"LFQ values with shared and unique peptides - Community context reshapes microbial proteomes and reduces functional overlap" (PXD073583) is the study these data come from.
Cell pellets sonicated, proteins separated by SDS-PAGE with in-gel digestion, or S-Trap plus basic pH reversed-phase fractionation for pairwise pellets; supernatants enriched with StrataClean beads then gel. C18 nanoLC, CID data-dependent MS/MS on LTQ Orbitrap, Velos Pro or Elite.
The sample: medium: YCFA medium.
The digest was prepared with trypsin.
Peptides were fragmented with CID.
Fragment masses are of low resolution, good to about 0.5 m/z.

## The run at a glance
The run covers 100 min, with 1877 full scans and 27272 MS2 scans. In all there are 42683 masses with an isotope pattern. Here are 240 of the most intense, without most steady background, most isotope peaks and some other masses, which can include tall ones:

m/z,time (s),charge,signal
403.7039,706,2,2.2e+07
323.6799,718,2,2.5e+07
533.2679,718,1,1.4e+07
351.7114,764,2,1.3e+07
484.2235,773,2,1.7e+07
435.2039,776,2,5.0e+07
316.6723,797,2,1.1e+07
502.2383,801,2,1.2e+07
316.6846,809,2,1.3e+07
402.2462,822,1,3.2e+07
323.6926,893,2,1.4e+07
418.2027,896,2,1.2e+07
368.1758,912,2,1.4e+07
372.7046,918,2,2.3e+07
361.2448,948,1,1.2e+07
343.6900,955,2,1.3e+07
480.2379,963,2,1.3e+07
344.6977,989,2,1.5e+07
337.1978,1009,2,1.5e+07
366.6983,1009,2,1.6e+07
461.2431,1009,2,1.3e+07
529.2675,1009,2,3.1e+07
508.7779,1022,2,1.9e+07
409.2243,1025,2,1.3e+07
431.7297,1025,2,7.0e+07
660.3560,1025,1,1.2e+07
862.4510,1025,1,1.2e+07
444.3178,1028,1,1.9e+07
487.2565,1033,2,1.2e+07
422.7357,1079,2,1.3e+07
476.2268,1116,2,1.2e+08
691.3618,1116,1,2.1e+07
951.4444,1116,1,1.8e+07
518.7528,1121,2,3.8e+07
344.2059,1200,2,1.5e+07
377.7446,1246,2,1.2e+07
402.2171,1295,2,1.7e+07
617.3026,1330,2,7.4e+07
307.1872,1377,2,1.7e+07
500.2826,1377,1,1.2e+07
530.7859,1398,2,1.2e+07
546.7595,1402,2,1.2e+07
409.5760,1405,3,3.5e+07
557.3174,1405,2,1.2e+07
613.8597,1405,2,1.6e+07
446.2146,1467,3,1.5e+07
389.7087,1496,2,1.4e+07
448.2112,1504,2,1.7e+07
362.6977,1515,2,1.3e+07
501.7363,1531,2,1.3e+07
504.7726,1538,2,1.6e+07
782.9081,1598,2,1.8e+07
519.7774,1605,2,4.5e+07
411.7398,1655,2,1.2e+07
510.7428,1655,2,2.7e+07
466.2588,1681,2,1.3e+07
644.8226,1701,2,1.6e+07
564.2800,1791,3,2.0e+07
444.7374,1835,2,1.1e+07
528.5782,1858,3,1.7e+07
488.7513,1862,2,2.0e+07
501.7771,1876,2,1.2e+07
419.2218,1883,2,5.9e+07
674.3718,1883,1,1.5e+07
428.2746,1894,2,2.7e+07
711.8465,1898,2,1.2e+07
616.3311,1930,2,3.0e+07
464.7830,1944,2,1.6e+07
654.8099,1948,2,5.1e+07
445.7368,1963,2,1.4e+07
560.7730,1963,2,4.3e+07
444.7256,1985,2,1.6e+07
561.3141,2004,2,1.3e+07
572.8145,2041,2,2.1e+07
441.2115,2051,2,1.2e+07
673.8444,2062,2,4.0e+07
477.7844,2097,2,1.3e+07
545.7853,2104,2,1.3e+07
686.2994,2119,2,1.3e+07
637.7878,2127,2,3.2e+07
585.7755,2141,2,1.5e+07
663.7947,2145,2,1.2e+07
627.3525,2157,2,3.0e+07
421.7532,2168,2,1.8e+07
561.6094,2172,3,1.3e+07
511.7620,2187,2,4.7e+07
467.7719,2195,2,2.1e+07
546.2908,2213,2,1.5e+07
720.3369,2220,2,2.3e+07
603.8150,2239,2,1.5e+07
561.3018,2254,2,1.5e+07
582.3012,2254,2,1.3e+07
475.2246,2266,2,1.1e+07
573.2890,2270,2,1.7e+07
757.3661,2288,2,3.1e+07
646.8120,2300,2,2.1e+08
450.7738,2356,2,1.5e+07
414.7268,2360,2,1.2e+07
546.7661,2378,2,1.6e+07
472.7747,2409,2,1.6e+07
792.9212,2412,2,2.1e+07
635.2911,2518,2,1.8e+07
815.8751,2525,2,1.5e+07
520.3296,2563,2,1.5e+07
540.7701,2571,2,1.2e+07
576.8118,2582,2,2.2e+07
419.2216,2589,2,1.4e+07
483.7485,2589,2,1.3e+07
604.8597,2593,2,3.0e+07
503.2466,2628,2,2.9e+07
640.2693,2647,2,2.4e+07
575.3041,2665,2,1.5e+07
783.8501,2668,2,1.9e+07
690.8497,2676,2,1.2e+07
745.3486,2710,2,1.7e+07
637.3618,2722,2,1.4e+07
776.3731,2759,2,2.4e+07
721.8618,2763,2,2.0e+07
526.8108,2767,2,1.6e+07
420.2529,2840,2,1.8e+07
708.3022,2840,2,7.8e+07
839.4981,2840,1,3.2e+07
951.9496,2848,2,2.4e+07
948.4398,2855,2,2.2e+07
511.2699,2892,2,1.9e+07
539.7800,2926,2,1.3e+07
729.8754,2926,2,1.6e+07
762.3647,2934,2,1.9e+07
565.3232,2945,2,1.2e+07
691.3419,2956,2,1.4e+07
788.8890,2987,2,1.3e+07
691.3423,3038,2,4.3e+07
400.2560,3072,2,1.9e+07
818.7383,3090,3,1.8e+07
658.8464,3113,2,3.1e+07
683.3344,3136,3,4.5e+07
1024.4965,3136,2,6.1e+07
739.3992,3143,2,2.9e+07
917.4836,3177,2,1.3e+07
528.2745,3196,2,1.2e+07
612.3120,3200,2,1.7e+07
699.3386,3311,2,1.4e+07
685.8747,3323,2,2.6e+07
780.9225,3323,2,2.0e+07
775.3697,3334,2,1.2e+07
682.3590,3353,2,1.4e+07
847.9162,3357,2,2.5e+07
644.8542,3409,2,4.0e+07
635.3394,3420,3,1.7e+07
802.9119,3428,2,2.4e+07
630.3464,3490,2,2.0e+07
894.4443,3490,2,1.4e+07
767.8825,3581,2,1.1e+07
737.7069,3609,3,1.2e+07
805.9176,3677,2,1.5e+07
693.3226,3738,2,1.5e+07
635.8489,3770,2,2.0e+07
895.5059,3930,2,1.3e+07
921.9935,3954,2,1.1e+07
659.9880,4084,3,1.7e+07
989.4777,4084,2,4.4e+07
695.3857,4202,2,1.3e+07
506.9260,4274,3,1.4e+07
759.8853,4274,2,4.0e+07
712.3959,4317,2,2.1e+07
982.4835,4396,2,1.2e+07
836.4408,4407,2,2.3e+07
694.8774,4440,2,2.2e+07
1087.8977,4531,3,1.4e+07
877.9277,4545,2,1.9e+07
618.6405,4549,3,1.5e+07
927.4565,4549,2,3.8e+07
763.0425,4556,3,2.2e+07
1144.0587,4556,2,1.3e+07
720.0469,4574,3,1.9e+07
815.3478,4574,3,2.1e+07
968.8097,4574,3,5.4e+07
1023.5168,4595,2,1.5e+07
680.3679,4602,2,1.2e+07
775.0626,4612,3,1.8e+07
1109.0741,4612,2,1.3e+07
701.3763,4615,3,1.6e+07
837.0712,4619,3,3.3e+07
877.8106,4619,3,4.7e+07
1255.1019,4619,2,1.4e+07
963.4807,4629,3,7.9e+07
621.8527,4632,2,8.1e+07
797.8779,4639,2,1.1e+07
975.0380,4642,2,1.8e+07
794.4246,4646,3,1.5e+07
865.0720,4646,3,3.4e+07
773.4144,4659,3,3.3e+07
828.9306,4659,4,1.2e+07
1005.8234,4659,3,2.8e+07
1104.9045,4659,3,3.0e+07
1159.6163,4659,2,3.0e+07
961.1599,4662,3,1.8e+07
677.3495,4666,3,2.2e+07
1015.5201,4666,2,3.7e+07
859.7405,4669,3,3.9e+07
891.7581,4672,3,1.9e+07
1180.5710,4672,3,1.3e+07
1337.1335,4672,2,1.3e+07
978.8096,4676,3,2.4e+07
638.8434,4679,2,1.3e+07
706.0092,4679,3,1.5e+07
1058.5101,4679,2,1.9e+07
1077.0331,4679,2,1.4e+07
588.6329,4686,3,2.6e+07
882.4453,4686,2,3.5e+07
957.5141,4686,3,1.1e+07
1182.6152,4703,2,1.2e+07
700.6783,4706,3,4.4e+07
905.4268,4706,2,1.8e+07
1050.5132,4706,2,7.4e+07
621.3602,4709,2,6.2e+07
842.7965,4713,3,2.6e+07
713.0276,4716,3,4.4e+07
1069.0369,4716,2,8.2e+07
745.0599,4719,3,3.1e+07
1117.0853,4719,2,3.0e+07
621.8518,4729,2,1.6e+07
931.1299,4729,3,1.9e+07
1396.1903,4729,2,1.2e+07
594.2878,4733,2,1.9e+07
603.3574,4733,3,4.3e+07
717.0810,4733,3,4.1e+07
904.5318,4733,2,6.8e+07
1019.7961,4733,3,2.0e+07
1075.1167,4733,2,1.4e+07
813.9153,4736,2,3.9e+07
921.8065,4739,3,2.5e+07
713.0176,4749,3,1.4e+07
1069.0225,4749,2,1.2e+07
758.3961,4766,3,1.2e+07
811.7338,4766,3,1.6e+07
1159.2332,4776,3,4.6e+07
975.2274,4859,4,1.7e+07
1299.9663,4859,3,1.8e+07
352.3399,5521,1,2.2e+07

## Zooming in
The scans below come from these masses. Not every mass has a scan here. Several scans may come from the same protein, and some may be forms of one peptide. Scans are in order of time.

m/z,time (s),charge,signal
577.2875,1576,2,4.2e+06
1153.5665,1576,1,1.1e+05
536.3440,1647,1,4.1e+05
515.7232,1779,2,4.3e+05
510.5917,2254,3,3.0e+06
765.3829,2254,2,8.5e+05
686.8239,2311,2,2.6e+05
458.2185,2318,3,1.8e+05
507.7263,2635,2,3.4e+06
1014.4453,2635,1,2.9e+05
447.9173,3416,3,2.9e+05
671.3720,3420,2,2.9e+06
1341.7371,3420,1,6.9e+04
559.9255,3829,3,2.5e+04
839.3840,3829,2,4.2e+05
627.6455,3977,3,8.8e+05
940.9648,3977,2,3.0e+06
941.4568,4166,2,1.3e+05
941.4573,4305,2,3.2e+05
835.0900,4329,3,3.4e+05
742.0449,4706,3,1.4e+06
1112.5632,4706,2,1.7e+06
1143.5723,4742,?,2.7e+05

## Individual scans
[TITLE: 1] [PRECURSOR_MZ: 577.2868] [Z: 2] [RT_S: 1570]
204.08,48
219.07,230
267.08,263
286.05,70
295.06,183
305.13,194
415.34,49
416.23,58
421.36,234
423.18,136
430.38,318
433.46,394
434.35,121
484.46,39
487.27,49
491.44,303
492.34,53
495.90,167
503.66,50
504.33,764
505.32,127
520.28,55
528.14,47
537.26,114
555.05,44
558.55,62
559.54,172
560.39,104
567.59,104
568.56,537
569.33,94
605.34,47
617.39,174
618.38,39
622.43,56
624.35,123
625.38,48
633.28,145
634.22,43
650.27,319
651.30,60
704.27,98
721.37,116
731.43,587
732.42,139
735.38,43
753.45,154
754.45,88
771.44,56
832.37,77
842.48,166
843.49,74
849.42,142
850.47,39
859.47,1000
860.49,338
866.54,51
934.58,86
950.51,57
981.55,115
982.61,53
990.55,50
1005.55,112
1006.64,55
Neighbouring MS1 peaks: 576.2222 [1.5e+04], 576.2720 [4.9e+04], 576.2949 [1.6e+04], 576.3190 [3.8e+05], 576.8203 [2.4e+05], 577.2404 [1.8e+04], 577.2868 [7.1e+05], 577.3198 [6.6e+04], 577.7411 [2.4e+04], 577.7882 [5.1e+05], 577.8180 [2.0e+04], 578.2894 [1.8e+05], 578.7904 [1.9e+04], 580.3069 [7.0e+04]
Assignment: YMQNLAQTGK
Estimated confidence: 0.99
Lower-ranked matches: none in contention
Source protein: Threonine synthase (SAMN02745229_03734, A0A1M6EI46, Butyrivibrio fibrisolvens)
Labelled peaks:
- y(2), 204.08
- a(2), 267.08
- b(2), 295.06
- y(3), 305.13
- y(4)-NH3, 416.23
- y(8)-H2O 2+, 421.36
- b(3), 423.18
- y(8) 2+, 430.38
- y(5)-NH3, 487.27
- y(9) 2+, 495.90
- y(5), 504.33
- y(5) iso1, 505.32
- b(4)-NH3, 520.28
- b(4), 537.26
- p-H2O 2+, 568.56
- y(6), 617.39
- y(6) iso1, 618.38
- b(5)-NH3, 633.28
- b(5)-NH3 iso1, 634.22
- b(5), 650.27
- b(5) iso1, 651.30
- b(6)-NH3, 704.27
- b(6), 721.37
- y(7), 731.43
- y(7) iso1, 732.42
- b(7)-NH3, 832.37
- y(8)-NH3, 842.48
- y(8)-NH3 iso1, 843.49
- b(7), 849.42
- b(7) iso1, 850.47
- y(8), 859.47
- y(8) iso1, 860.49
- b(8), 950.51
- y(9), 990.55

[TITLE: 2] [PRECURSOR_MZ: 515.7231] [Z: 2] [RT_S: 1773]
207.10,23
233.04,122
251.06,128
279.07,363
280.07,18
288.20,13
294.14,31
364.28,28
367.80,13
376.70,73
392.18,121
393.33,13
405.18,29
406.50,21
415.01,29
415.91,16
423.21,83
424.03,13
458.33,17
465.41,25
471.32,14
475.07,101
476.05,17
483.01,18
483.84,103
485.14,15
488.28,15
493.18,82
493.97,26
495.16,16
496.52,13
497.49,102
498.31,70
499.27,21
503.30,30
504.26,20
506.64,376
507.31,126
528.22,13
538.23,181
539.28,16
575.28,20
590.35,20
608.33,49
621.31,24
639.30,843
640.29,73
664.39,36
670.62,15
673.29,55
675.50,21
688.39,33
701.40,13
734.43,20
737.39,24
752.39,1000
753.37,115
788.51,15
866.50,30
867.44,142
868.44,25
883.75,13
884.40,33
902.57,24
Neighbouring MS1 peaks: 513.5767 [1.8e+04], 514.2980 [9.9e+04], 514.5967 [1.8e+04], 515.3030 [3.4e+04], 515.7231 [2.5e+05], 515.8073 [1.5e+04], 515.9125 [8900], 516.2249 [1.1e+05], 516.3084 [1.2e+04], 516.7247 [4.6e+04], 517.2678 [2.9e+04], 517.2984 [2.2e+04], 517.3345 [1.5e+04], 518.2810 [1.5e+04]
Assignment: YDITDEM[Oxidation]K
Estimated confidence: 0.99
Lower-ranked matches: none in contention
Source protein: Threonine synthase (SAMN02745229_03734, A0A1M6EI46, Butyrivibrio fibrisolvens)
Labelled peaks:
- a(2), 251.06
- b(2), 279.07
- y(2), 294.14
- a(3), 364.28
- y(6) 2+, 376.70
- b(3), 392.18
- b(3) iso1, 393.33
- y(3)-H2O, 405.18
- y(3), 423.21
- y(3) iso1, 424.03
- b(4), 493.18
- p-H2O 2+, 506.64
- y(4), 538.23
- y(4) iso1, 539.28
- b(5), 608.33
- y(5)-H2O, 621.31
- y(5), 639.30
- y(5) iso1, 640.29
- b(6), 737.39
- y(6), 752.39
- y(6) iso1, 753.37
- y(7), 867.44
- y(7) iso1, 868.44
- b(7), 884.40

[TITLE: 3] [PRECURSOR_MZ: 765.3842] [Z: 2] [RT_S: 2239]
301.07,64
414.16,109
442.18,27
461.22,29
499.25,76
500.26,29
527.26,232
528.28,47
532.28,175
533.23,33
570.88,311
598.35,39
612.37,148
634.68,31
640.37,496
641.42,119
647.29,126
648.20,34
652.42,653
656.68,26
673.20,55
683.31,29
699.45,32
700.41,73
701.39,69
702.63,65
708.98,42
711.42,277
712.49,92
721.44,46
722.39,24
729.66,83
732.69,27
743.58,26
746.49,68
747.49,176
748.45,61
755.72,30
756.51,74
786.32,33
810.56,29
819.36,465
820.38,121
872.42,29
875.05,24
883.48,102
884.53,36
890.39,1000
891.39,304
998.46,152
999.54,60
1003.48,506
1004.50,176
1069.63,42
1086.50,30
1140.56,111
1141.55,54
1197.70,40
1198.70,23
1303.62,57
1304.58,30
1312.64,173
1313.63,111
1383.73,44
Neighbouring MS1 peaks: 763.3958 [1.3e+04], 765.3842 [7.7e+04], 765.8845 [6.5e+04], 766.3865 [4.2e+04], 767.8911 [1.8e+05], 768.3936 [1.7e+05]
Assignment: LIYHIAGDDAGADAK
Estimated confidence: 0.99
Lower-ranked matches: none in contention
Source protein: Threonine synthase (SAMN02745229_03734, A0A1M6EI46, Butyrivibrio fibrisolvens)
Labelled peaks:
- y(5), 461.22
- a(4), 499.25
- b(4), 527.26
- b(4) iso1, 528.28
- y(6), 532.28
- y(6) iso1, 533.23
- y(12) 2+, 570.88
- a(5), 612.37
- b(5), 640.37
- b(5) iso1, 641.42
- y(7), 647.29
- y(7) iso1, 648.20
- y(13) 2+, 652.42
- y(14) 2+, 708.98
- b(6), 711.42
- b(6) iso1, 712.49
- p-H2O 2+, 756.51
- y(9), 819.36
- y(9) iso1, 820.38
- y(10)-H2O, 872.42
- b(8), 883.48
- b(8) iso1, 884.53
- y(10), 890.39
- y(10) iso1, 891.39
- b(9), 998.46
- b(9) iso1, 999.54
- y(11), 1003.48
- y(11) iso1, 1004.50
- b(10), 1069.63
- y(12), 1140.56
- y(12) iso1, 1141.55
- b(12), 1197.70
- b(12) iso1, 1198.70
- y(13), 1303.62
- y(13) iso1, 1304.58
- b(13), 1312.64
- b(13) iso1, 1313.63
- b(14), 1383.73

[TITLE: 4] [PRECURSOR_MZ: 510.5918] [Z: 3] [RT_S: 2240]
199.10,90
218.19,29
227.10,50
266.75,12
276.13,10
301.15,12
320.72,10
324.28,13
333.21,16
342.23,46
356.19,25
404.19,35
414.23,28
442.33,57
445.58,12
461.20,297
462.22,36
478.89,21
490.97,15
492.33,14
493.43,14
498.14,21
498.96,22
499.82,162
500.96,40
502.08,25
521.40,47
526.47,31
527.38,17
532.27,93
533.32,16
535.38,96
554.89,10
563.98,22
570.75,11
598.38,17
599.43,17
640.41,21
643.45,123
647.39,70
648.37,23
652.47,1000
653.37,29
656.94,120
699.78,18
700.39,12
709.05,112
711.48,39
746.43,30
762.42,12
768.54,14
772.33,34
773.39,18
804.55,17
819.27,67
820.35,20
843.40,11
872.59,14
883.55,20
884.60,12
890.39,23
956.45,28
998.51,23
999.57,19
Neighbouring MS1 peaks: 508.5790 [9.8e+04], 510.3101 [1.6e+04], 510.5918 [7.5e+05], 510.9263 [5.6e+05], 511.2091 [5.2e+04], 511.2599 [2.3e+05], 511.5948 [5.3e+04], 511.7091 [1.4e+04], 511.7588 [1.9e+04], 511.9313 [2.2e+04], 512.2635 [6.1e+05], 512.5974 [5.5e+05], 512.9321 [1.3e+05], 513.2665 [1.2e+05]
The same neutral mass as scan 3, in a different charge state and at about the same time. Recurring here: scan 3's b(9), y(5), y(6), y(7), y(9), y(10), y(13) 2+ and y(14) 2+.
Assignment: LIYHIAGDDAGADAK
Estimated confidence: 0.99
Lower-ranked matches: none in contention
Source protein: Threonine synthase (SAMN02745229_03734, A0A1M6EI46, Butyrivibrio fibrisolvens)
Labelled peaks:
- a(2), 199.10
- y(2), 218.19
- b(2), 227.10
- b(6) 2+, 356.19
- y(4), 404.19
- b(8) 2+, 442.33
- y(5), 461.20
- y(5) iso1, 462.22
- b(9) 2+, 499.82
- y(6), 532.27
- y(6) iso1, 533.32
- b(10) 2+, 535.38
- b(11) 2+, 563.98
- b(5), 640.41
- y(13)-H2O 2+, 643.45
- y(7), 647.39
- y(7) iso1, 648.37
- y(13) 2+, 652.47
- b(13) 2+, 656.94
- y(14) 2+, 709.05
- b(6), 711.48
- y(9), 819.27
- y(9) iso1, 820.35
- b(8), 883.55
- b(8) iso1, 884.60
- y(10), 890.39
- b(9), 998.51
- b(9) iso1, 999.57

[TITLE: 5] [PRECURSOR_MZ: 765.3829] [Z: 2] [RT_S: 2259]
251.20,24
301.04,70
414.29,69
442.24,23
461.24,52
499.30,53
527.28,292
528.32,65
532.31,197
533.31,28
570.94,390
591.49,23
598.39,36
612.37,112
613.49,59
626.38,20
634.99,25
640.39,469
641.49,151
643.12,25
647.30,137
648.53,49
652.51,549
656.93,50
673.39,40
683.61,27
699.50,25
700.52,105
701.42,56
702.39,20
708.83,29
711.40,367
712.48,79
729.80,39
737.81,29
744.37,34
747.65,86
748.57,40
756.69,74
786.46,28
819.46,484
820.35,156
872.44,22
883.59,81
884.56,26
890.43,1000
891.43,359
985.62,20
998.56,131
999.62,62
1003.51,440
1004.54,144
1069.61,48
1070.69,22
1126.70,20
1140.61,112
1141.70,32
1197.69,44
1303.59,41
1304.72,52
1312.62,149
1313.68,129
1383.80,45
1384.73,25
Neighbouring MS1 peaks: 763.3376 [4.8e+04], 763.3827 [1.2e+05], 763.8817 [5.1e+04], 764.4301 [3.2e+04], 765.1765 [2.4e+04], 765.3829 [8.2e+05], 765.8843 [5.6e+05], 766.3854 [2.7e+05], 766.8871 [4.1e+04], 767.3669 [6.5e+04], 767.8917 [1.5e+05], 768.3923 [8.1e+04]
The same neutral mass as scan 4, in a different charge state and at about the same time. The peaks in common include that scan's b(9), y(5), y(6), y(7), y(9), y(10), y(13) 2+ and y(14) 2+.
Assignment: LIYHIAGDDAGADAK
Estimated confidence: 0.99
Lower-ranked matches: none in contention
Source protein: Threonine synthase (SAMN02745229_03734, A0A1M6EI46, Butyrivibrio fibrisolvens)
Labelled peaks:
- y(5), 461.24
- a(4), 499.30
- b(4), 527.28
- b(4) iso1, 528.32
- y(6), 532.31
- y(6) iso1, 533.31
- y(12) 2+, 570.94
- a(5), 612.37
- b(5), 640.39
- b(5) iso1, 641.49
- y(7), 647.30
- y(13) 2+, 652.51
- y(14) 2+, 708.83
- b(6), 711.40
- b(6) iso1, 712.48
- y(8)-H2O, 744.37
- y(9), 819.46
- y(9) iso1, 820.35
- y(10)-H2O, 872.44
- b(8), 883.59
- b(8) iso1, 884.56
- y(10), 890.43
- y(10) iso1, 891.43
- y(11)-H2O, 985.62
- b(9), 998.56
- b(9) iso1, 999.62
- y(11), 1003.51
- y(11) iso1, 1004.54
- b(10), 1069.61
- b(10) iso1, 1070.69
- b(11), 1126.70
- y(12), 1140.61
- y(12) iso1, 1141.70
- b(12), 1197.69
- y(13), 1303.59
- b(13), 1312.62
- b(13) iso1, 1313.68
- b(14), 1383.80
- b(14) iso1, 1384.73

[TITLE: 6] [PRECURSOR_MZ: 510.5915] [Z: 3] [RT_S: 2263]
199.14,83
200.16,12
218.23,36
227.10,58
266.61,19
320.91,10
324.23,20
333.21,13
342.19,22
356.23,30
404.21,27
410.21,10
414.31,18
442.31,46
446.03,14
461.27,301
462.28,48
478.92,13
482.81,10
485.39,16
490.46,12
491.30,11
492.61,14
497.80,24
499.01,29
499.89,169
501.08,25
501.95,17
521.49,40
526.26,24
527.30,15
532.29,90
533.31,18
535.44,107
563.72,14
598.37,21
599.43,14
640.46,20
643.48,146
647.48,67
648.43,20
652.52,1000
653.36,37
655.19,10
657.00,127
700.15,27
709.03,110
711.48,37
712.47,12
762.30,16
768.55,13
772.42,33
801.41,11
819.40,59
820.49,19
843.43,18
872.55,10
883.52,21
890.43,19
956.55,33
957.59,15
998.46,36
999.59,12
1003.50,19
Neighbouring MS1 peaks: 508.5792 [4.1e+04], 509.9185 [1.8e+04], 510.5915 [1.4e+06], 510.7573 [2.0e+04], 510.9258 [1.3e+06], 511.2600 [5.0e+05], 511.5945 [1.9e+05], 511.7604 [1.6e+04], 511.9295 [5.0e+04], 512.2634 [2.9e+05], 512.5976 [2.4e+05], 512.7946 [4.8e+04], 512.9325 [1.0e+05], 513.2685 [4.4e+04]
The same precursor as scan 4 and at about the same time. Shared peaks include scan 4's y(4), y(5), y(6), y(7), y(9), y(10), y(13) 2+ and y(14) 2+.
Assignment: LIYHIAGDDAGADAK
Estimated confidence: 0.99
Lower-ranked matches: none in contention
Source protein: Threonine synthase (SAMN02745229_03734, A0A1M6EI46, Butyrivibrio fibrisolvens)
Labelled peaks:
- a(2), 199.14
- y(2), 218.23
- b(2), 227.10
- y(7) 2+, 324.23
- b(6) 2+, 356.23
- y(4), 404.21
- b(8) 2+, 442.31
- y(5), 461.27
- y(5) iso1, 462.28
- b(9) 2+, 499.89
- b(10)-H2O 2+, 526.26
- y(6), 532.29
- y(6) iso1, 533.31
- b(10) 2+, 535.44
- b(5), 640.46
- y(13)-H2O 2+, 643.48
- y(7), 647.48
- y(7) iso1, 648.43
- y(13) 2+, 652.52
- b(13) 2+, 657.00
- y(14) 2+, 709.03
- b(6), 711.48
- b(6) iso1, 712.47
- y(9), 819.40
- y(9) iso1, 820.49
- b(8), 883.52
- y(10), 890.43
- b(9), 998.46
- b(9) iso1, 999.59

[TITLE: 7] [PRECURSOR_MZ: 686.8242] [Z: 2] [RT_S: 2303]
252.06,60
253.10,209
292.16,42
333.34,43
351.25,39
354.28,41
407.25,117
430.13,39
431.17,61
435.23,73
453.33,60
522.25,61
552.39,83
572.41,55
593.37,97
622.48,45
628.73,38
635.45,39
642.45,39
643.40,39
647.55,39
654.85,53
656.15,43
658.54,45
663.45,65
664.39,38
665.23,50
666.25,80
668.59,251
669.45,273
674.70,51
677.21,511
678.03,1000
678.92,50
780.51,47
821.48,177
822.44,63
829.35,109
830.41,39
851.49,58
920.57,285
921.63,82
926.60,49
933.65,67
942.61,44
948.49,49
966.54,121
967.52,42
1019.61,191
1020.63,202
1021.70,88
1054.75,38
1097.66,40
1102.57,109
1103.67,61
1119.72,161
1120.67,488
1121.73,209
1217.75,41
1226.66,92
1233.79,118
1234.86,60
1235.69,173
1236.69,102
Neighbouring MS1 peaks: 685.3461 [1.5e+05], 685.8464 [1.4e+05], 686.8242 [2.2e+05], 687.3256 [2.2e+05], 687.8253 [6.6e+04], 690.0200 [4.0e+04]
Assignment: HDTVVEVADMEK
Estimated confidence: 0.99
Lower-ranked matches: none in contention
Source protein: Threonine synthase (SAMN02745229_03734, A0A1M6EI46, Butyrivibrio fibrisolvens)
Labelled peaks:
- b(2), 253.10
- b(3), 354.28
- y(3), 407.25
- b(4)-H2O, 435.23
- b(4), 453.33
- y(4), 522.25
- b(5), 552.39
- y(5), 593.37
- b(6)-H2O, 663.45
- p-H2O 2+, 678.03
- b(7), 780.51
- y(7), 821.48
- y(7) iso1, 822.44
- b(8), 851.49
- y(8), 920.57
- y(8) iso1, 921.63
- b(9)-H2O, 948.49
- b(9), 966.54
- b(9) iso1, 967.52
- y(9), 1019.61
- b(10), 1097.66
- y(10)-H2O, 1102.57
- y(10), 1120.67
- y(10) iso1, 1121.73
- y(11)-H2O, 1217.75
- b(11), 1226.66
- y(11), 1235.69
- y(11) iso1, 1236.69

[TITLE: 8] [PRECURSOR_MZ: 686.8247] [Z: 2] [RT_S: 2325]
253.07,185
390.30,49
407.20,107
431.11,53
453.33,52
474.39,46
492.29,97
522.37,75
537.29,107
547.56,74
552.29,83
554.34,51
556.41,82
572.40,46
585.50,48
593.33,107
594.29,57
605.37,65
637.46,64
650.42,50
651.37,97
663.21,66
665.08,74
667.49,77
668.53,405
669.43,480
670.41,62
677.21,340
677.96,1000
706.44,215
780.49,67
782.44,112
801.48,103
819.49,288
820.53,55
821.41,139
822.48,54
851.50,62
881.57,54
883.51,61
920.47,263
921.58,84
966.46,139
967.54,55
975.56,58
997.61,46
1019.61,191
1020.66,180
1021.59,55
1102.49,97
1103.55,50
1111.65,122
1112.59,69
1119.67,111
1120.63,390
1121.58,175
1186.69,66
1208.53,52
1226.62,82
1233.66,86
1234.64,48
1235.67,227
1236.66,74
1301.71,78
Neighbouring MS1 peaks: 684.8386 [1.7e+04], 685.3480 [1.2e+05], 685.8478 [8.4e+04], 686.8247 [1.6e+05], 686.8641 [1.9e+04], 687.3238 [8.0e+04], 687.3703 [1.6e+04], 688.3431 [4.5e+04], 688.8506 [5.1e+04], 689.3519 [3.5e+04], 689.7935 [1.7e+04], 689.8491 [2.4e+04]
The same precursor as scan 7 and at about the same time. Recurring here: that scan's y(3), y(4), y(5), y(7), y(8), y(9), y(10) and y(11).
Assignment: HDTVVEVADMEK
Estimated confidence: 0.99
Lower-ranked matches: none in contention
Source protein: Threonine synthase (SAMN02745229_03734, A0A1M6EI46, Butyrivibrio fibrisolvens)
Labelled peaks:
- b(2), 253.07
- y(3)-NH3, 390.30
- y(3), 407.20
- b(4), 453.33
- y(4), 522.37
- b(5), 552.29
- y(5), 593.33
- p-H2O 2+, 677.96
- b(7), 780.49
- y(7), 821.41
- y(7) iso1, 822.48
- b(8), 851.50
- y(8), 920.47
- y(8) iso1, 921.58
- b(9), 966.46
- b(9) iso1, 967.54
- y(9), 1019.61
- y(10)-H2O, 1102.49
- y(10), 1120.63
- y(10) iso1, 1121.58
- b(11)-H2O, 1208.53
- b(11), 1226.62
- y(11), 1235.67
- y(11) iso1, 1236.66

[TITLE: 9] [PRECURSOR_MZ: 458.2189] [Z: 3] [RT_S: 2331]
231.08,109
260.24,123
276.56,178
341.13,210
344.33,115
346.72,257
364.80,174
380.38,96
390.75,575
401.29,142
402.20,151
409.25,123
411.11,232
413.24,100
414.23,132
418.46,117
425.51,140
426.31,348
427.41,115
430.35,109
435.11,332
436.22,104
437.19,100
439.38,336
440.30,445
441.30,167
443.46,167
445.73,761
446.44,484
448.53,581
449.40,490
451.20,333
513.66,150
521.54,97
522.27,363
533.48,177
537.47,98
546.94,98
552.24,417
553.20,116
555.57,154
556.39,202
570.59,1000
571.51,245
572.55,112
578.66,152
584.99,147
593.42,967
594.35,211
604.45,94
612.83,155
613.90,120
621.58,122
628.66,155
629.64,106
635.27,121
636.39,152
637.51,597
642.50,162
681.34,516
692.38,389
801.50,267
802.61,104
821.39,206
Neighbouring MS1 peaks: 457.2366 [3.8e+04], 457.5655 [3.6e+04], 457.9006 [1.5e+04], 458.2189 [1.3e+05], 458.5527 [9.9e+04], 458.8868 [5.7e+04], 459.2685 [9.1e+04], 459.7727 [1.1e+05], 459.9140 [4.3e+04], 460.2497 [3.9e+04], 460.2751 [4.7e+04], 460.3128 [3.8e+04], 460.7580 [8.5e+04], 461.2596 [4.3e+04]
Same neutral mass as scan 8, at another charge and at about the same time. Shared peaks include that scan's b(5), y(4), y(5) and y(7).
Assignment: HDTVVEVADMEK
Estimated confidence: 0.99
Lower-ranked matches: none in contention
Source protein: Threonine synthase (SAMN02745229_03734, A0A1M6EI46, Butyrivibrio fibrisolvens)
Labelled peaks:
- b(6) 2+, 341.13
- y(6) 2+, 346.72
- b(7) 2+, 390.75
- b(8) 2+, 426.31
- y(4), 522.27
- b(5), 552.24
- b(5) iso1, 553.20
- y(5), 593.42
- y(5) iso1, 594.35
- b(6), 681.34
- y(6), 692.38
- y(7), 821.39

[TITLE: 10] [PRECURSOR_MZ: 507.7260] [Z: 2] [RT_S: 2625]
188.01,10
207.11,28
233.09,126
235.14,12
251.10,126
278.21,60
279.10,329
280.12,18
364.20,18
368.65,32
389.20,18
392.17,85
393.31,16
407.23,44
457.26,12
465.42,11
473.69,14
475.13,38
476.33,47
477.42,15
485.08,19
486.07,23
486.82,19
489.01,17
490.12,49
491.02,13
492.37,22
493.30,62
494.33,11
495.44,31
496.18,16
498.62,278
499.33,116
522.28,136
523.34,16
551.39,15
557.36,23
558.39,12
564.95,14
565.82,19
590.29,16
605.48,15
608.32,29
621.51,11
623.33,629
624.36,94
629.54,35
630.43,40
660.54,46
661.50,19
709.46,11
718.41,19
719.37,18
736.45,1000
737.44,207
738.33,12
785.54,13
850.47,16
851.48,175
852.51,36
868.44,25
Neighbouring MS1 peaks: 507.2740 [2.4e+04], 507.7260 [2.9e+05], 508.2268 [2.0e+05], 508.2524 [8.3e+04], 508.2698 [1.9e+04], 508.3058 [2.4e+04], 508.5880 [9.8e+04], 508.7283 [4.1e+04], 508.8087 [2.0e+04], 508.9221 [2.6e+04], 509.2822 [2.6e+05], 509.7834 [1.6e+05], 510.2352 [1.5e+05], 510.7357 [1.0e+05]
Against scan 2, the neutral mass is about 15.99 Da lighter. Shared peaks include that scan's b(2), b(3), b(4) and b(5). Moved by the same mass: scan 2's b(7) to 868.44, y(2) to 278.21, y(3) to 407.23, y(4) to 522.28, y(5) to 623.33.
Assignment: YDITDEMK
Estimated confidence: 0.99
Lower-ranked matches: none in contention
Source protein: Threonine synthase (SAMN02745229_03734, A0A1M6EI46, Butyrivibrio fibrisolvens)
Labelled peaks:
- a(2), 251.10
- y(2), 278.21
- b(2), 279.10
- y(6) 2+, 368.65
- b(3), 392.17
- b(3) iso1, 393.31
- y(3), 407.23
- b(4)-H2O, 475.13
- b(4), 493.30
- b(4) iso1, 494.33
- p-H2O 2+, 498.62
- y(4), 522.28
- y(4) iso1, 523.34
- b(5), 608.32
- y(5), 623.33
- y(5) iso1, 624.36
- y(6), 736.45
- y(7), 851.48
- y(7) iso1, 852.51
- b(7), 868.44

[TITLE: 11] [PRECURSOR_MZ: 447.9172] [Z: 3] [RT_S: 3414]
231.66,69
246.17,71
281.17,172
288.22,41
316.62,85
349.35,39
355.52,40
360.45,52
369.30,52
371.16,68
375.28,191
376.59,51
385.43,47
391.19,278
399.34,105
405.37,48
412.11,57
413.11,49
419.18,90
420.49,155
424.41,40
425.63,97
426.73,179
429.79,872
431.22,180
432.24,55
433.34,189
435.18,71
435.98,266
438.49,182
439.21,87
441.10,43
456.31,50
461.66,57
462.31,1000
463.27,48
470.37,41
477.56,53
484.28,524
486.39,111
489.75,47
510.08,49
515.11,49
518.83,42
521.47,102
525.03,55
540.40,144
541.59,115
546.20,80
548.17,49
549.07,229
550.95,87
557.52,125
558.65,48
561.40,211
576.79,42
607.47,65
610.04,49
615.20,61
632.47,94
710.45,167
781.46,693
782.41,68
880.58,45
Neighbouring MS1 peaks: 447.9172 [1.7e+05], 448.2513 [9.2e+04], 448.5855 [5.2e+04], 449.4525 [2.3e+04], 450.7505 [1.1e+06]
Assignment: AGLEIPEAVSSIR
Estimated confidence: 0.99
Lower-ranked matches: none in contention
Source protein: Threonine synthase (SAMN02745229_03734, A0A1M6EI46, Butyrivibrio fibrisolvens)
Labelled peaks:
- y(5) 2+, 281.17
- y(2), 288.22
- y(6) 2+, 316.62
- b(4), 371.16
- y(3), 375.28
- b(8) 2+, 391.19
- y(8) 2+, 429.79
- y(4), 462.31
- y(4) iso1, 463.27
- b(5) or b(10) 2+, 484.28
- y(9) 2+, 486.39
- y(10) 2+, 550.95
- y(5), 561.40
- y(11) 2+, 607.47
- y(6), 632.47
- b(7), 710.45
- b(8), 781.46
- b(8) iso1, 782.41
- b(9), 880.58

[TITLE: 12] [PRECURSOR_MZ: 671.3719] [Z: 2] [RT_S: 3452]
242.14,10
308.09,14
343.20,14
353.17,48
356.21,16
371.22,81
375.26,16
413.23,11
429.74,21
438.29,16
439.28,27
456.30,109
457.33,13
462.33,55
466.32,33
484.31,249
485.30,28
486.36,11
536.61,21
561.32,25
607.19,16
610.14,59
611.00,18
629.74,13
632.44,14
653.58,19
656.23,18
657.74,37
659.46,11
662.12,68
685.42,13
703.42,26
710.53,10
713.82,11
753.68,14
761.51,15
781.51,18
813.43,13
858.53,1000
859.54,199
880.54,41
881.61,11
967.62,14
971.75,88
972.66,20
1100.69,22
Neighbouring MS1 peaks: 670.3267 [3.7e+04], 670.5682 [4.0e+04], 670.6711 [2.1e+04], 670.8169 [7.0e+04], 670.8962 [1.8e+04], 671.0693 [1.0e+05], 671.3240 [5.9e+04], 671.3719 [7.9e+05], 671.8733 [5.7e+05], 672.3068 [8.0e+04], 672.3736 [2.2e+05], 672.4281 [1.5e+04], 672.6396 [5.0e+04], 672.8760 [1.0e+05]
Same neutral mass as scan 11, at another charge. The peaks in common include scan 11's b(4), b(8), b(9), y(3), y(4), y(5) and y(8) 2+.
Assignment: AGLEIPEAVSSIR
Estimated confidence: 0.99
Lower-ranked matches: none in contention
Source protein: Threonine synthase (SAMN02745229_03734, A0A1M6EI46, Butyrivibrio fibrisolvens)
Labelled peaks:
- b(4)-H2O, 353.17
- b(4), 371.22
- y(3), 375.26
- y(8) 2+, 429.74
- a(5), 456.30
- y(4), 462.33
- b(5)-H2O, 466.32
- b(5), 484.31
- b(5) iso1, 485.30
- y(5), 561.32
- b(8), 781.51
- y(8), 858.53
- y(8) iso1, 859.54
- b(9), 880.54
- b(9) iso1, 881.61
- y(9), 971.75
- y(9) iso1, 972.66
- y(10), 1100.69

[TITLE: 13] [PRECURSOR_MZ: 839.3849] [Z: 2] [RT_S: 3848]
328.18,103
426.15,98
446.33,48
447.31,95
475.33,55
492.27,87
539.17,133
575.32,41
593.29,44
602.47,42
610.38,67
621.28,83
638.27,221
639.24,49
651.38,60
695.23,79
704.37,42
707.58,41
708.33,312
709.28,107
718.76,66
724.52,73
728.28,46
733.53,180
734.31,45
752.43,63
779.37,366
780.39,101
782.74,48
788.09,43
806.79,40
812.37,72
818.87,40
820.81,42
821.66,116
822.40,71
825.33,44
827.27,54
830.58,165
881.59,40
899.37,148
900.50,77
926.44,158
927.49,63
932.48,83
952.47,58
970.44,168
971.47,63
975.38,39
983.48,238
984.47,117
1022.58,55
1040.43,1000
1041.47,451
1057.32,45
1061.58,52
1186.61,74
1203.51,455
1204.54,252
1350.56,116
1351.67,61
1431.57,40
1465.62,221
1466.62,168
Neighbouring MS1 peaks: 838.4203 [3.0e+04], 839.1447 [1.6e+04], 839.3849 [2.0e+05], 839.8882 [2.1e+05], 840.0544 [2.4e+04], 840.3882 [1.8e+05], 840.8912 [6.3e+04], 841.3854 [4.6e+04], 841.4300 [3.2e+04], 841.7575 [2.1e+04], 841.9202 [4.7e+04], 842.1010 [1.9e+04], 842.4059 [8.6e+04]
Assignment: LVDFYGGFASEDETK
Estimated confidence: 0.99
Lower-ranked matches: none in contention
Source protein: Threonine synthase (SAMN02745229_03734, A0A1M6EI46, Butyrivibrio fibrisolvens)
Labelled peaks:
- b(3), 328.18
- a(4), 447.31
- b(4), 475.33
- y(4), 492.27
- y(11) 2+, 602.47
- a(5), 610.38
- y(5), 621.28
- b(5), 638.27
- b(5) iso1, 639.24
- b(6), 695.23
- y(6), 708.33
- y(6) iso1, 709.28
- y(13) 2+, 733.53
- b(7), 752.43
- y(7), 779.37
- y(7) iso1, 780.39
- y(14) 2+, 782.74
- p-H2O 2+, 830.58
- b(8), 899.37
- b(8) iso1, 900.50
- y(8), 926.44
- y(8) iso1, 927.49
- b(9)-H2O, 952.47
- b(9), 970.44
- b(9) iso1, 971.47
- y(9), 983.48
- y(9) iso1, 984.47
- y(10)-H2O, 1022.58
- y(10), 1040.43
- y(10) iso1, 1041.47
- b(11), 1186.61
- y(11), 1203.51
- y(11) iso1, 1204.54
- y(12), 1350.56
- y(12) iso1, 1351.67
- y(13), 1465.62
- y(13) iso1, 1466.62

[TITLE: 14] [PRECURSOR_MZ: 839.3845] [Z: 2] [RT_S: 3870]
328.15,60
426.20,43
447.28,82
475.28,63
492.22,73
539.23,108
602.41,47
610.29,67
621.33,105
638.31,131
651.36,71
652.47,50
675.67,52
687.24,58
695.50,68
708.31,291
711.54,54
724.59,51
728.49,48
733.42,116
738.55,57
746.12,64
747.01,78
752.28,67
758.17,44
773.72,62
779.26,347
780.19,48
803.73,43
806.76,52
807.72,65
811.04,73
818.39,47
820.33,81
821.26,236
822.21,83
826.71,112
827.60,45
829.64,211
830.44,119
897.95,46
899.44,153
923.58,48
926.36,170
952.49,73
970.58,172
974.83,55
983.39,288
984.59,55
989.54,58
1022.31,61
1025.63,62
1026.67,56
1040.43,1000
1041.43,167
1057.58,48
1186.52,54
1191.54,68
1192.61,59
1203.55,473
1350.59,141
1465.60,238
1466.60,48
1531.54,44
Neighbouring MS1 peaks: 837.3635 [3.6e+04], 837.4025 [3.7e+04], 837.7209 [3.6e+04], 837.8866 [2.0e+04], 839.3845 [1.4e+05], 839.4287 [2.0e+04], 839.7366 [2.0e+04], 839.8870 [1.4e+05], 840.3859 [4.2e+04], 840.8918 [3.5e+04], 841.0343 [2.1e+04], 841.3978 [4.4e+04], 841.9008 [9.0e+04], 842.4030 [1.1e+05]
The same precursor as scan 13 and at about the same time. Shared peaks include that scan's y(8), y(9), y(10), y(11), y(11) 2+, y(12), y(13) and y(13) 2+.
Assignment: LVDFYGGFASEDETK
Estimated confidence: 0.99
Lower-ranked matches: none in contention
Source protein: Threonine synthase (SAMN02745229_03734, A0A1M6EI46, Butyrivibrio fibrisolvens)
Labelled peaks:
- b(3), 328.15
- a(4), 447.28
- b(4), 475.28
- y(4), 492.22
- y(11) 2+, 602.41
- a(5), 610.29
- y(5), 621.33
- b(5), 638.31
- y(6), 708.31
- y(13) 2+, 733.42
- b(7), 752.28
- y(7), 779.26
- y(7) iso1, 780.19
- b(8), 899.44
- y(8), 926.36
- b(9)-H2O, 952.49
- b(9), 970.58
- y(9), 983.39
- y(9) iso1, 984.59
- y(10), 1040.43
- y(10) iso1, 1041.43
- b(10), 1057.58
- y(11), 1203.55
- y(12), 1350.59
- y(13), 1465.60
- y(13) iso1, 1466.60
- b(14), 1531.54

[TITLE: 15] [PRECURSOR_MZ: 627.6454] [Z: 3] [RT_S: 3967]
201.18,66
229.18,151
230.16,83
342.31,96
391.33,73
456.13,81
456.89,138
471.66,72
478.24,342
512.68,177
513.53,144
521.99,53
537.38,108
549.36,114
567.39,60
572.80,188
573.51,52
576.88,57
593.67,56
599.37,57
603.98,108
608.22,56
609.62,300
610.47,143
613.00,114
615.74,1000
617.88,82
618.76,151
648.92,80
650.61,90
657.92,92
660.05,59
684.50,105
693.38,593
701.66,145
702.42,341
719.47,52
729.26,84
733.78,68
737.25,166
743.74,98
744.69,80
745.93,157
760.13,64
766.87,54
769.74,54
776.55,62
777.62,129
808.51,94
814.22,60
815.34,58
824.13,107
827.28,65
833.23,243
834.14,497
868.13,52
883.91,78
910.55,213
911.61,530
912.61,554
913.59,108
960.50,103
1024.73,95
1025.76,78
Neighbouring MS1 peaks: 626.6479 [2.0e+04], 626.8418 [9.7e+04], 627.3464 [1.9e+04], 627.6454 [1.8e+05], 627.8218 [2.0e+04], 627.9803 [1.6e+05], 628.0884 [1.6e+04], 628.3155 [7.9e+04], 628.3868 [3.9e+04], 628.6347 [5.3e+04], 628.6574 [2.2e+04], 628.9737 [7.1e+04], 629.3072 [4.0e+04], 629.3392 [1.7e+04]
Assignment: DTNDNTVTVIASTASPFK
Estimated confidence: 0.90
Lower-ranked matches: none in contention
Source protein: Threonine synthase (SAMN02745229_03734, A0A1M6EI46, Butyrivibrio fibrisolvens)
Labelled peaks:
- y(3), 391.33
- b(9)-H2O 2+, 471.66
- y(4), 478.24
- b(10) 2+, 537.38
- y(5), 549.36
- b(11) 2+, 572.80
- b(13)-H2O 2+, 657.92
- b(14)-H2O 2+, 693.38
- b(14) 2+, 702.42
- y(7)-H2O, 719.47
- y(7), 737.25
- b(15) 2+, 745.93
- b(7), 760.13
- y(15)-H2O 2+, 766.87
- y(8), 808.51
- y(16)-H2O 2+, 824.13
- b(17) 2+, 868.13
- b(9), 960.50

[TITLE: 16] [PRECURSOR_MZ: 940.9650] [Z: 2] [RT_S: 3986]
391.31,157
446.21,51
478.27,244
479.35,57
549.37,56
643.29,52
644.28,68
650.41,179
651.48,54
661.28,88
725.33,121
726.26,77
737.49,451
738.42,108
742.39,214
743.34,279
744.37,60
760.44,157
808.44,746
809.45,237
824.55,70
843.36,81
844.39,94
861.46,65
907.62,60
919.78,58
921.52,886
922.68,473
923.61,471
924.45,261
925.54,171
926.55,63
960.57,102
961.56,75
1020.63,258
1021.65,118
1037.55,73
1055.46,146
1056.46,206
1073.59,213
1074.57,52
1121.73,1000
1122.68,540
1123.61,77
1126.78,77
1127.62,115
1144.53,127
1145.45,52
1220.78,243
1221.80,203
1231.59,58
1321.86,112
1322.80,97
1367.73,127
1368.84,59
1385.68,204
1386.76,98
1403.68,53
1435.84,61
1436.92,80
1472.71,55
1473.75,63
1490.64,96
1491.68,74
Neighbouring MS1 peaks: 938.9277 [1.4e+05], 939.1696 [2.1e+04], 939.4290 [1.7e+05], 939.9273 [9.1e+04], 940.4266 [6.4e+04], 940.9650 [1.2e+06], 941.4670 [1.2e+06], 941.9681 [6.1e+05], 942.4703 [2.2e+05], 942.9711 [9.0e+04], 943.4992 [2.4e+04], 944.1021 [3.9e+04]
Same neutral mass as scan 15, at another charge and at about the same time. The peaks in common include scan 15's b(7), b(9), y(3), y(4), y(5), y(7) and y(8).
Assignment: DTNDNTVTVIASTASPFK
Estimated confidence: 0.99
Lower-ranked matches: none in contention
Source protein: Threonine synthase (SAMN02745229_03734, A0A1M6EI46, Butyrivibrio fibrisolvens)
Labelled peaks:
- y(3), 391.31
- b(4), 446.21
- y(4), 478.27
- y(4) iso1, 479.35
- y(5), 549.37
- b(6)-H2O, 643.29
- b(6)-NH3, 644.28
- y(6), 650.41
- y(6) iso1, 651.48
- b(6), 661.28
- y(7), 737.49
- y(7) iso1, 738.42
- b(7)-H2O, 742.39
- b(7)-NH3, 743.34
- b(7)-NH3 iso1, 744.37
- b(7), 760.44
- y(8), 808.44
- y(8) iso1, 809.45
- b(8)-H2O, 843.36
- b(8)-NH3, 844.39
- b(8), 861.46
- y(9), 921.52
- y(9) iso1, 922.68
- b(9), 960.57
- b(9) iso1, 961.56
- y(10), 1020.63
- y(10) iso1, 1021.65
- b(10)-H2O, 1055.46
- b(10)-NH3, 1056.46
- b(10), 1073.59
- b(10) iso1, 1074.57
- y(11), 1121.73
- y(11) iso1, 1122.68
- b(11)-NH3, 1127.62
- b(11), 1144.53
- b(11) iso1, 1145.45
- y(12), 1220.78
- y(12) iso1, 1221.80
- b(12), 1231.59
- y(13), 1321.86
- y(13) iso1, 1322.80
- b(14)-H2O, 1385.68
- b(14)-H2O iso1, 1386.76
- b(14), 1403.68
- y(14), 1435.84
- b(15)-H2O, 1472.71
- b(15)-NH3, 1473.75
- b(15), 1490.64
- b(15) iso1, 1491.68

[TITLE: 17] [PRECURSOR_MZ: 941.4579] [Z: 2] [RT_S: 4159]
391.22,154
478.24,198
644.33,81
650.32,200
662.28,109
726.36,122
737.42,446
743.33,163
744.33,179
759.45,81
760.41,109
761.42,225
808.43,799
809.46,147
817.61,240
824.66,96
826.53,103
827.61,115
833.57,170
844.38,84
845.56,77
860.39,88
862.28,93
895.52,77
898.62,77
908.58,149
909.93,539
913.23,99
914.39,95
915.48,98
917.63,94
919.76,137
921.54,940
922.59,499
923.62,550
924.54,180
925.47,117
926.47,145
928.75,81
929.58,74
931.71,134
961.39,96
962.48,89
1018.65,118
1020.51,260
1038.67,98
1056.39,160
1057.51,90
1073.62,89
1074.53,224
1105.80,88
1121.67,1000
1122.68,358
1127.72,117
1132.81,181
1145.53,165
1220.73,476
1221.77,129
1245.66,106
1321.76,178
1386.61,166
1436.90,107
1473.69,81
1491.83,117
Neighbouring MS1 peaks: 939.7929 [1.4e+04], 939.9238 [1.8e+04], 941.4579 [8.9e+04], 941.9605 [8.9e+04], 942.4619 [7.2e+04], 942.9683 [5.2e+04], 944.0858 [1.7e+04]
Against scan 16, the neutral mass is about 0.99 Da heavier. The peaks in common include that scan's y(6), y(7), y(8), y(9), y(10), y(11), y(12) and y(13).
Assignment: DTNDN[Deamidated]TVTVIASTASPFK
Estimated confidence: 0.55
Lower-ranked matches: DTN[Deamidated]DNTVTVIASTASPFK (prob. 0.40)
The peaks do not settle the modification site.
Source protein: Threonine synthase (SAMN02745229_03734, A0A1M6EI46, Butyrivibrio fibrisolvens)
Labelled peaks (best match):
- y(3), 391.22
- y(4), 478.24
- b(6)-H2O, 644.33
- y(6), 650.32
- b(6), 662.28
- y(7), 737.42
- b(7)-H2O, 743.33
- b(7)-NH3, 744.33
- b(7), 761.42
- y(8), 808.43
- y(8) iso1, 809.46
- y(16) 2+, 833.57
- b(8)-H2O, 844.38
- b(8), 862.28
- y(9), 921.54
- y(9) iso1, 922.59
- b(9), 961.39
- y(10), 1020.51
- b(10), 1074.53
- y(11), 1121.67
- y(11) iso1, 1122.68
- b(11), 1145.53
- y(12), 1220.73
- y(12) iso1, 1221.77
- y(13), 1321.76
- b(14)-H2O, 1386.61
- y(14), 1436.90
- b(15)-H2O, 1473.69
- b(15), 1491.83

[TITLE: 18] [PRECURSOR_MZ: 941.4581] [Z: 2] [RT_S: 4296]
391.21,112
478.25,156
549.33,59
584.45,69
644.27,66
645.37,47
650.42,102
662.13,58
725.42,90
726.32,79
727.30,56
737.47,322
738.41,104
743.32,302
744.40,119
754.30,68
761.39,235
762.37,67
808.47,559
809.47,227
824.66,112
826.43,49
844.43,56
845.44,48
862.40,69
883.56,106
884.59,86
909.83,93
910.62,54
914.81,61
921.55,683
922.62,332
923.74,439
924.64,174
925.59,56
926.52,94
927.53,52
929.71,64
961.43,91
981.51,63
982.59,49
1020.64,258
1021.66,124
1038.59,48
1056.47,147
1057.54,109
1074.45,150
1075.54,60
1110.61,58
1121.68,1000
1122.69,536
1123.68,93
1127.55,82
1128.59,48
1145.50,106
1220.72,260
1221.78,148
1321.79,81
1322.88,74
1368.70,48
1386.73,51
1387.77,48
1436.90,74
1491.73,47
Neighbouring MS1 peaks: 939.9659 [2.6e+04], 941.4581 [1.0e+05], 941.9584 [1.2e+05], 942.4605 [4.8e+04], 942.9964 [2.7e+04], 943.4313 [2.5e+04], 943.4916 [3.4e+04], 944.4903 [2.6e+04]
Against scan 16, this peptide measures about 0.99 Da heavier. The peaks in common include scan 16's y(6), y(7), y(8), y(9), y(10), y(11), y(12) and y(13).
Assignment: DTN[Deamidated]DNTVTVIASTASPFK
Estimated confidence: 0.50
Lower-ranked matches: DTNDN[Deamidated]TVTVIASTASPFK (prob. 0.40)
The peaks do not settle the modification site.
Source protein: Threonine synthase (SAMN02745229_03734, A0A1M6EI46, Butyrivibrio fibrisolvens)
Labelled peaks (best match):
- y(3), 391.21
- y(4), 478.25
- y(5), 549.33
- b(6)-H2O, 644.27
- y(6), 650.42
- b(6), 662.13
- y(7), 737.47
- y(7) iso1, 738.41
- b(7)-H2O, 743.32
- b(7), 761.39
- b(7) iso1, 762.37
- y(8), 808.47
- y(8) iso1, 809.47
- y(16)-H2O 2+, 824.66
- b(8)-H2O, 844.43
- b(8), 862.40
- y(9), 921.55
- y(9) iso1, 922.62
- b(9), 961.43
- y(10), 1020.64
- y(10) iso1, 1021.66
- b(10)-H2O, 1056.47
- b(10), 1074.45
- b(10) iso1, 1075.54
- y(11), 1121.68
- y(11) iso1, 1122.69
- b(11)-H2O, 1127.55
- b(11), 1145.50
- y(12), 1220.72
- y(12) iso1, 1221.78
- y(13), 1321.79
- y(13) iso1, 1322.88
- b(14)-H2O, 1386.73
- b(15), 1491.73

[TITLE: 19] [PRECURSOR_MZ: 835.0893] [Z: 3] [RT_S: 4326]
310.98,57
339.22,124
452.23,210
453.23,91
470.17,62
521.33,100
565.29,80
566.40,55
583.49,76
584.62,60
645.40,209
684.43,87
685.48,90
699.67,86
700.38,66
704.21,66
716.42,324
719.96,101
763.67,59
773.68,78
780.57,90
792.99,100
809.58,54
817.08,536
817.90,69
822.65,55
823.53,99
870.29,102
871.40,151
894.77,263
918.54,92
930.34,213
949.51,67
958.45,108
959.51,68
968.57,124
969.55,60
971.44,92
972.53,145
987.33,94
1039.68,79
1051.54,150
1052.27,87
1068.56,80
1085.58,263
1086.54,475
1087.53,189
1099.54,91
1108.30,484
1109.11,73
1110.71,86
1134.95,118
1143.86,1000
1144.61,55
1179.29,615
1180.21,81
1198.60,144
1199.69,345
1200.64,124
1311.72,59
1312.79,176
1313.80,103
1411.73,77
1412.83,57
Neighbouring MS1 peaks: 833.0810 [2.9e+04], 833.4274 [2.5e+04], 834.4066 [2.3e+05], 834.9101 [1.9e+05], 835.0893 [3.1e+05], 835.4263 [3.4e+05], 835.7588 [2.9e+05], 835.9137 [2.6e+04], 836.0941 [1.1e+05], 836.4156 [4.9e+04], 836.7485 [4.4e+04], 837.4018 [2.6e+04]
Assignment: AVLGAIDKAEAEDDFELADQLAAK
Estimated confidence: 0.99
Lower-ranked matches: none in contention
Source protein: Threonine synthase (SAMN02745229_03734, A0A1M6EI46, Butyrivibrio fibrisolvens)
Labelled peaks:
- y(6), 645.40
- y(7), 716.42
- b(15) 2+, 773.68
- b(17) 2+, 894.77
- b(18) 2+, 930.34
- y(9), 958.45
- y(9) iso1, 959.51
- b(10), 968.57
- b(10) iso1, 969.55
- b(19) 2+, 987.33
- b(11), 1039.68
- b(20) 2+, 1051.54
- b(21) 2+, 1108.30
- y(21) 2+, 1110.71
- b(22) 2+, 1143.86
- b(23) 2+, 1179.29

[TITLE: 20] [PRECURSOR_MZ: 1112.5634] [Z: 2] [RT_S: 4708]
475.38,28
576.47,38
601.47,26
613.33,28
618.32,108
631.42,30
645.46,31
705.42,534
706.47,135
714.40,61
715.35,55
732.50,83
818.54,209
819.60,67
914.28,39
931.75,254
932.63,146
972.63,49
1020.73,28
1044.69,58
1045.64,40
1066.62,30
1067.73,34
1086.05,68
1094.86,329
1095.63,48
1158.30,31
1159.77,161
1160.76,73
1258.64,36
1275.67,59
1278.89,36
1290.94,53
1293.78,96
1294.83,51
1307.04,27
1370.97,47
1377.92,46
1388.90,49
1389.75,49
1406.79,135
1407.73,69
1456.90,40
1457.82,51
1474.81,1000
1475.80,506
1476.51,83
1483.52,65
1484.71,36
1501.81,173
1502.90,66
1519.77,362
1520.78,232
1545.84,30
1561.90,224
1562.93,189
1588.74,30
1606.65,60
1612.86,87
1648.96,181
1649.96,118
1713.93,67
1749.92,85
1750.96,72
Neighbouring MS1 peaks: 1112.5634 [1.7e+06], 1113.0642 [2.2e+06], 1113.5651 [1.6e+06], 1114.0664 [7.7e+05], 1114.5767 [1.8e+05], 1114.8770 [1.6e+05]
Assignment: DFVLTSSPSMDILISSNLER
Estimated confidence: 0.99
Lower-ranked matches: none in contention
Source protein: Threonine synthase (SAMN02745229_03734, A0A1M6EI46, Butyrivibrio fibrisolvens)
Labelled peaks:
- b(4), 475.38
- b(5), 576.47
- y(5)-NH3, 601.47
- y(5), 618.32
- b(6)-H2O, 645.46
- y(6), 705.42
- y(6) iso1, 706.47
- b(7)-H2O, 732.50
- y(7), 818.54
- y(8), 931.75
- y(8) iso1, 932.63
- y(18)-H2O 2+, 972.63
- y(9), 1044.69
- y(9) iso1, 1045.64
- y(10), 1159.77
- y(10) iso1, 1160.76
- b(12)-H2O, 1275.67
- b(12), 1293.78
- b(12) iso1, 1294.83
- y(12), 1377.92
- b(13)-H2O, 1388.90
- b(13)-NH3, 1389.75
- b(13), 1406.79
- b(13) iso1, 1407.73
- y(13)-H2O, 1456.90
- y(13)-NH3, 1457.82
- y(13), 1474.81
- y(13) iso1, 1475.80
- b(14)-H2O, 1501.81
- b(14)-H2O iso1, 1502.90
- b(14), 1519.77
- b(14) iso1, 1520.78
- y(14), 1561.90
- y(14) iso1, 1562.93
- y(15), 1648.96
- y(15) iso1, 1649.96
- y(16), 1749.92
- y(16) iso1, 1750.96

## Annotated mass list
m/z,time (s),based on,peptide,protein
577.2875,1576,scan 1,YMQNLAQTGK,Threonine synthase (A0A1M6EI46)
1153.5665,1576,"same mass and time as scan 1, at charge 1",YMQNLAQTGK,Threonine synthase (A0A1M6EI46)
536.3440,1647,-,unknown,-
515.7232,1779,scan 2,YDITDEM[Oxidation]K,Threonine synthase (A0A1M6EI46)
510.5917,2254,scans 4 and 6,LIYHIAGDDAGADAK,Threonine synthase (A0A1M6EI46)
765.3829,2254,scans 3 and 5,LIYHIAGDDAGADAK,Threonine synthase (A0A1M6EI46)
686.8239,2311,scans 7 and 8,HDTVVEVADMEK,Threonine synthase (A0A1M6EI46)
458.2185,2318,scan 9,HDTVVEVADMEK,Threonine synthase (A0A1M6EI46)
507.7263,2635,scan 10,YDITDEMK,Threonine synthase (A0A1M6EI46)
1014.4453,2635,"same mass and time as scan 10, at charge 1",YDITDEMK,Threonine synthase (A0A1M6EI46)
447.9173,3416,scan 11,AGLEIPEAVSSIR,Threonine synthase (A0A1M6EI46)
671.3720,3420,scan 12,AGLEIPEAVSSIR,Threonine synthase (A0A1M6EI46)
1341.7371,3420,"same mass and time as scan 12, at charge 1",AGLEIPEAVSSIR,Threonine synthase (A0A1M6EI46)
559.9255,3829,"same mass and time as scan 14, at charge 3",LVDFYGGFASEDETK,Threonine synthase (A0A1M6EI46)
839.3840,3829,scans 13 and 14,LVDFYGGFASEDETK,Threonine synthase (A0A1M6EI46)
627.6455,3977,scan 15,DTNDNTVTVIASTASPFK,Threonine synthase (A0A1M6EI46)
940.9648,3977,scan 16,DTNDNTVTVIASTASPFK,Threonine synthase (A0A1M6EI46)
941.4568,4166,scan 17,DTNDN[Deamidated]TVTVIASTASPFK (site uncertain),Threonine synthase (A0A1M6EI46)
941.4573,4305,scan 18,DTN[Deamidated]DNTVTVIASTASPFK (site uncertain),Threonine synthase (A0A1M6EI46)
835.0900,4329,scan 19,AVLGAIDKAEAEDDFELADQLAAK,Threonine synthase (A0A1M6EI46)
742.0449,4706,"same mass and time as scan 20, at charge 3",DFVLTSSPSMDILISSNLER,Threonine synthase (A0A1M6EI46)
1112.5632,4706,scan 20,DFVLTSSPSMDILISSNLER,Threonine synthase (A0A1M6EI46)
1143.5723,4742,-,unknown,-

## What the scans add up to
- Scans 1, 2, 3, 4, 5, 6, 7, 8, 9, 10, 11, 12, 13, 14, 15, 16, 17, 18, 19 and 20: 9 peptides of Threonine synthase (SAMN02745229_03734, A0A1M6EI46, Butyrivibrio fibrisolvens). These scans cover residues 313-365, 368-382, 413-430, 434-470 and 476-487 of its 495 residues.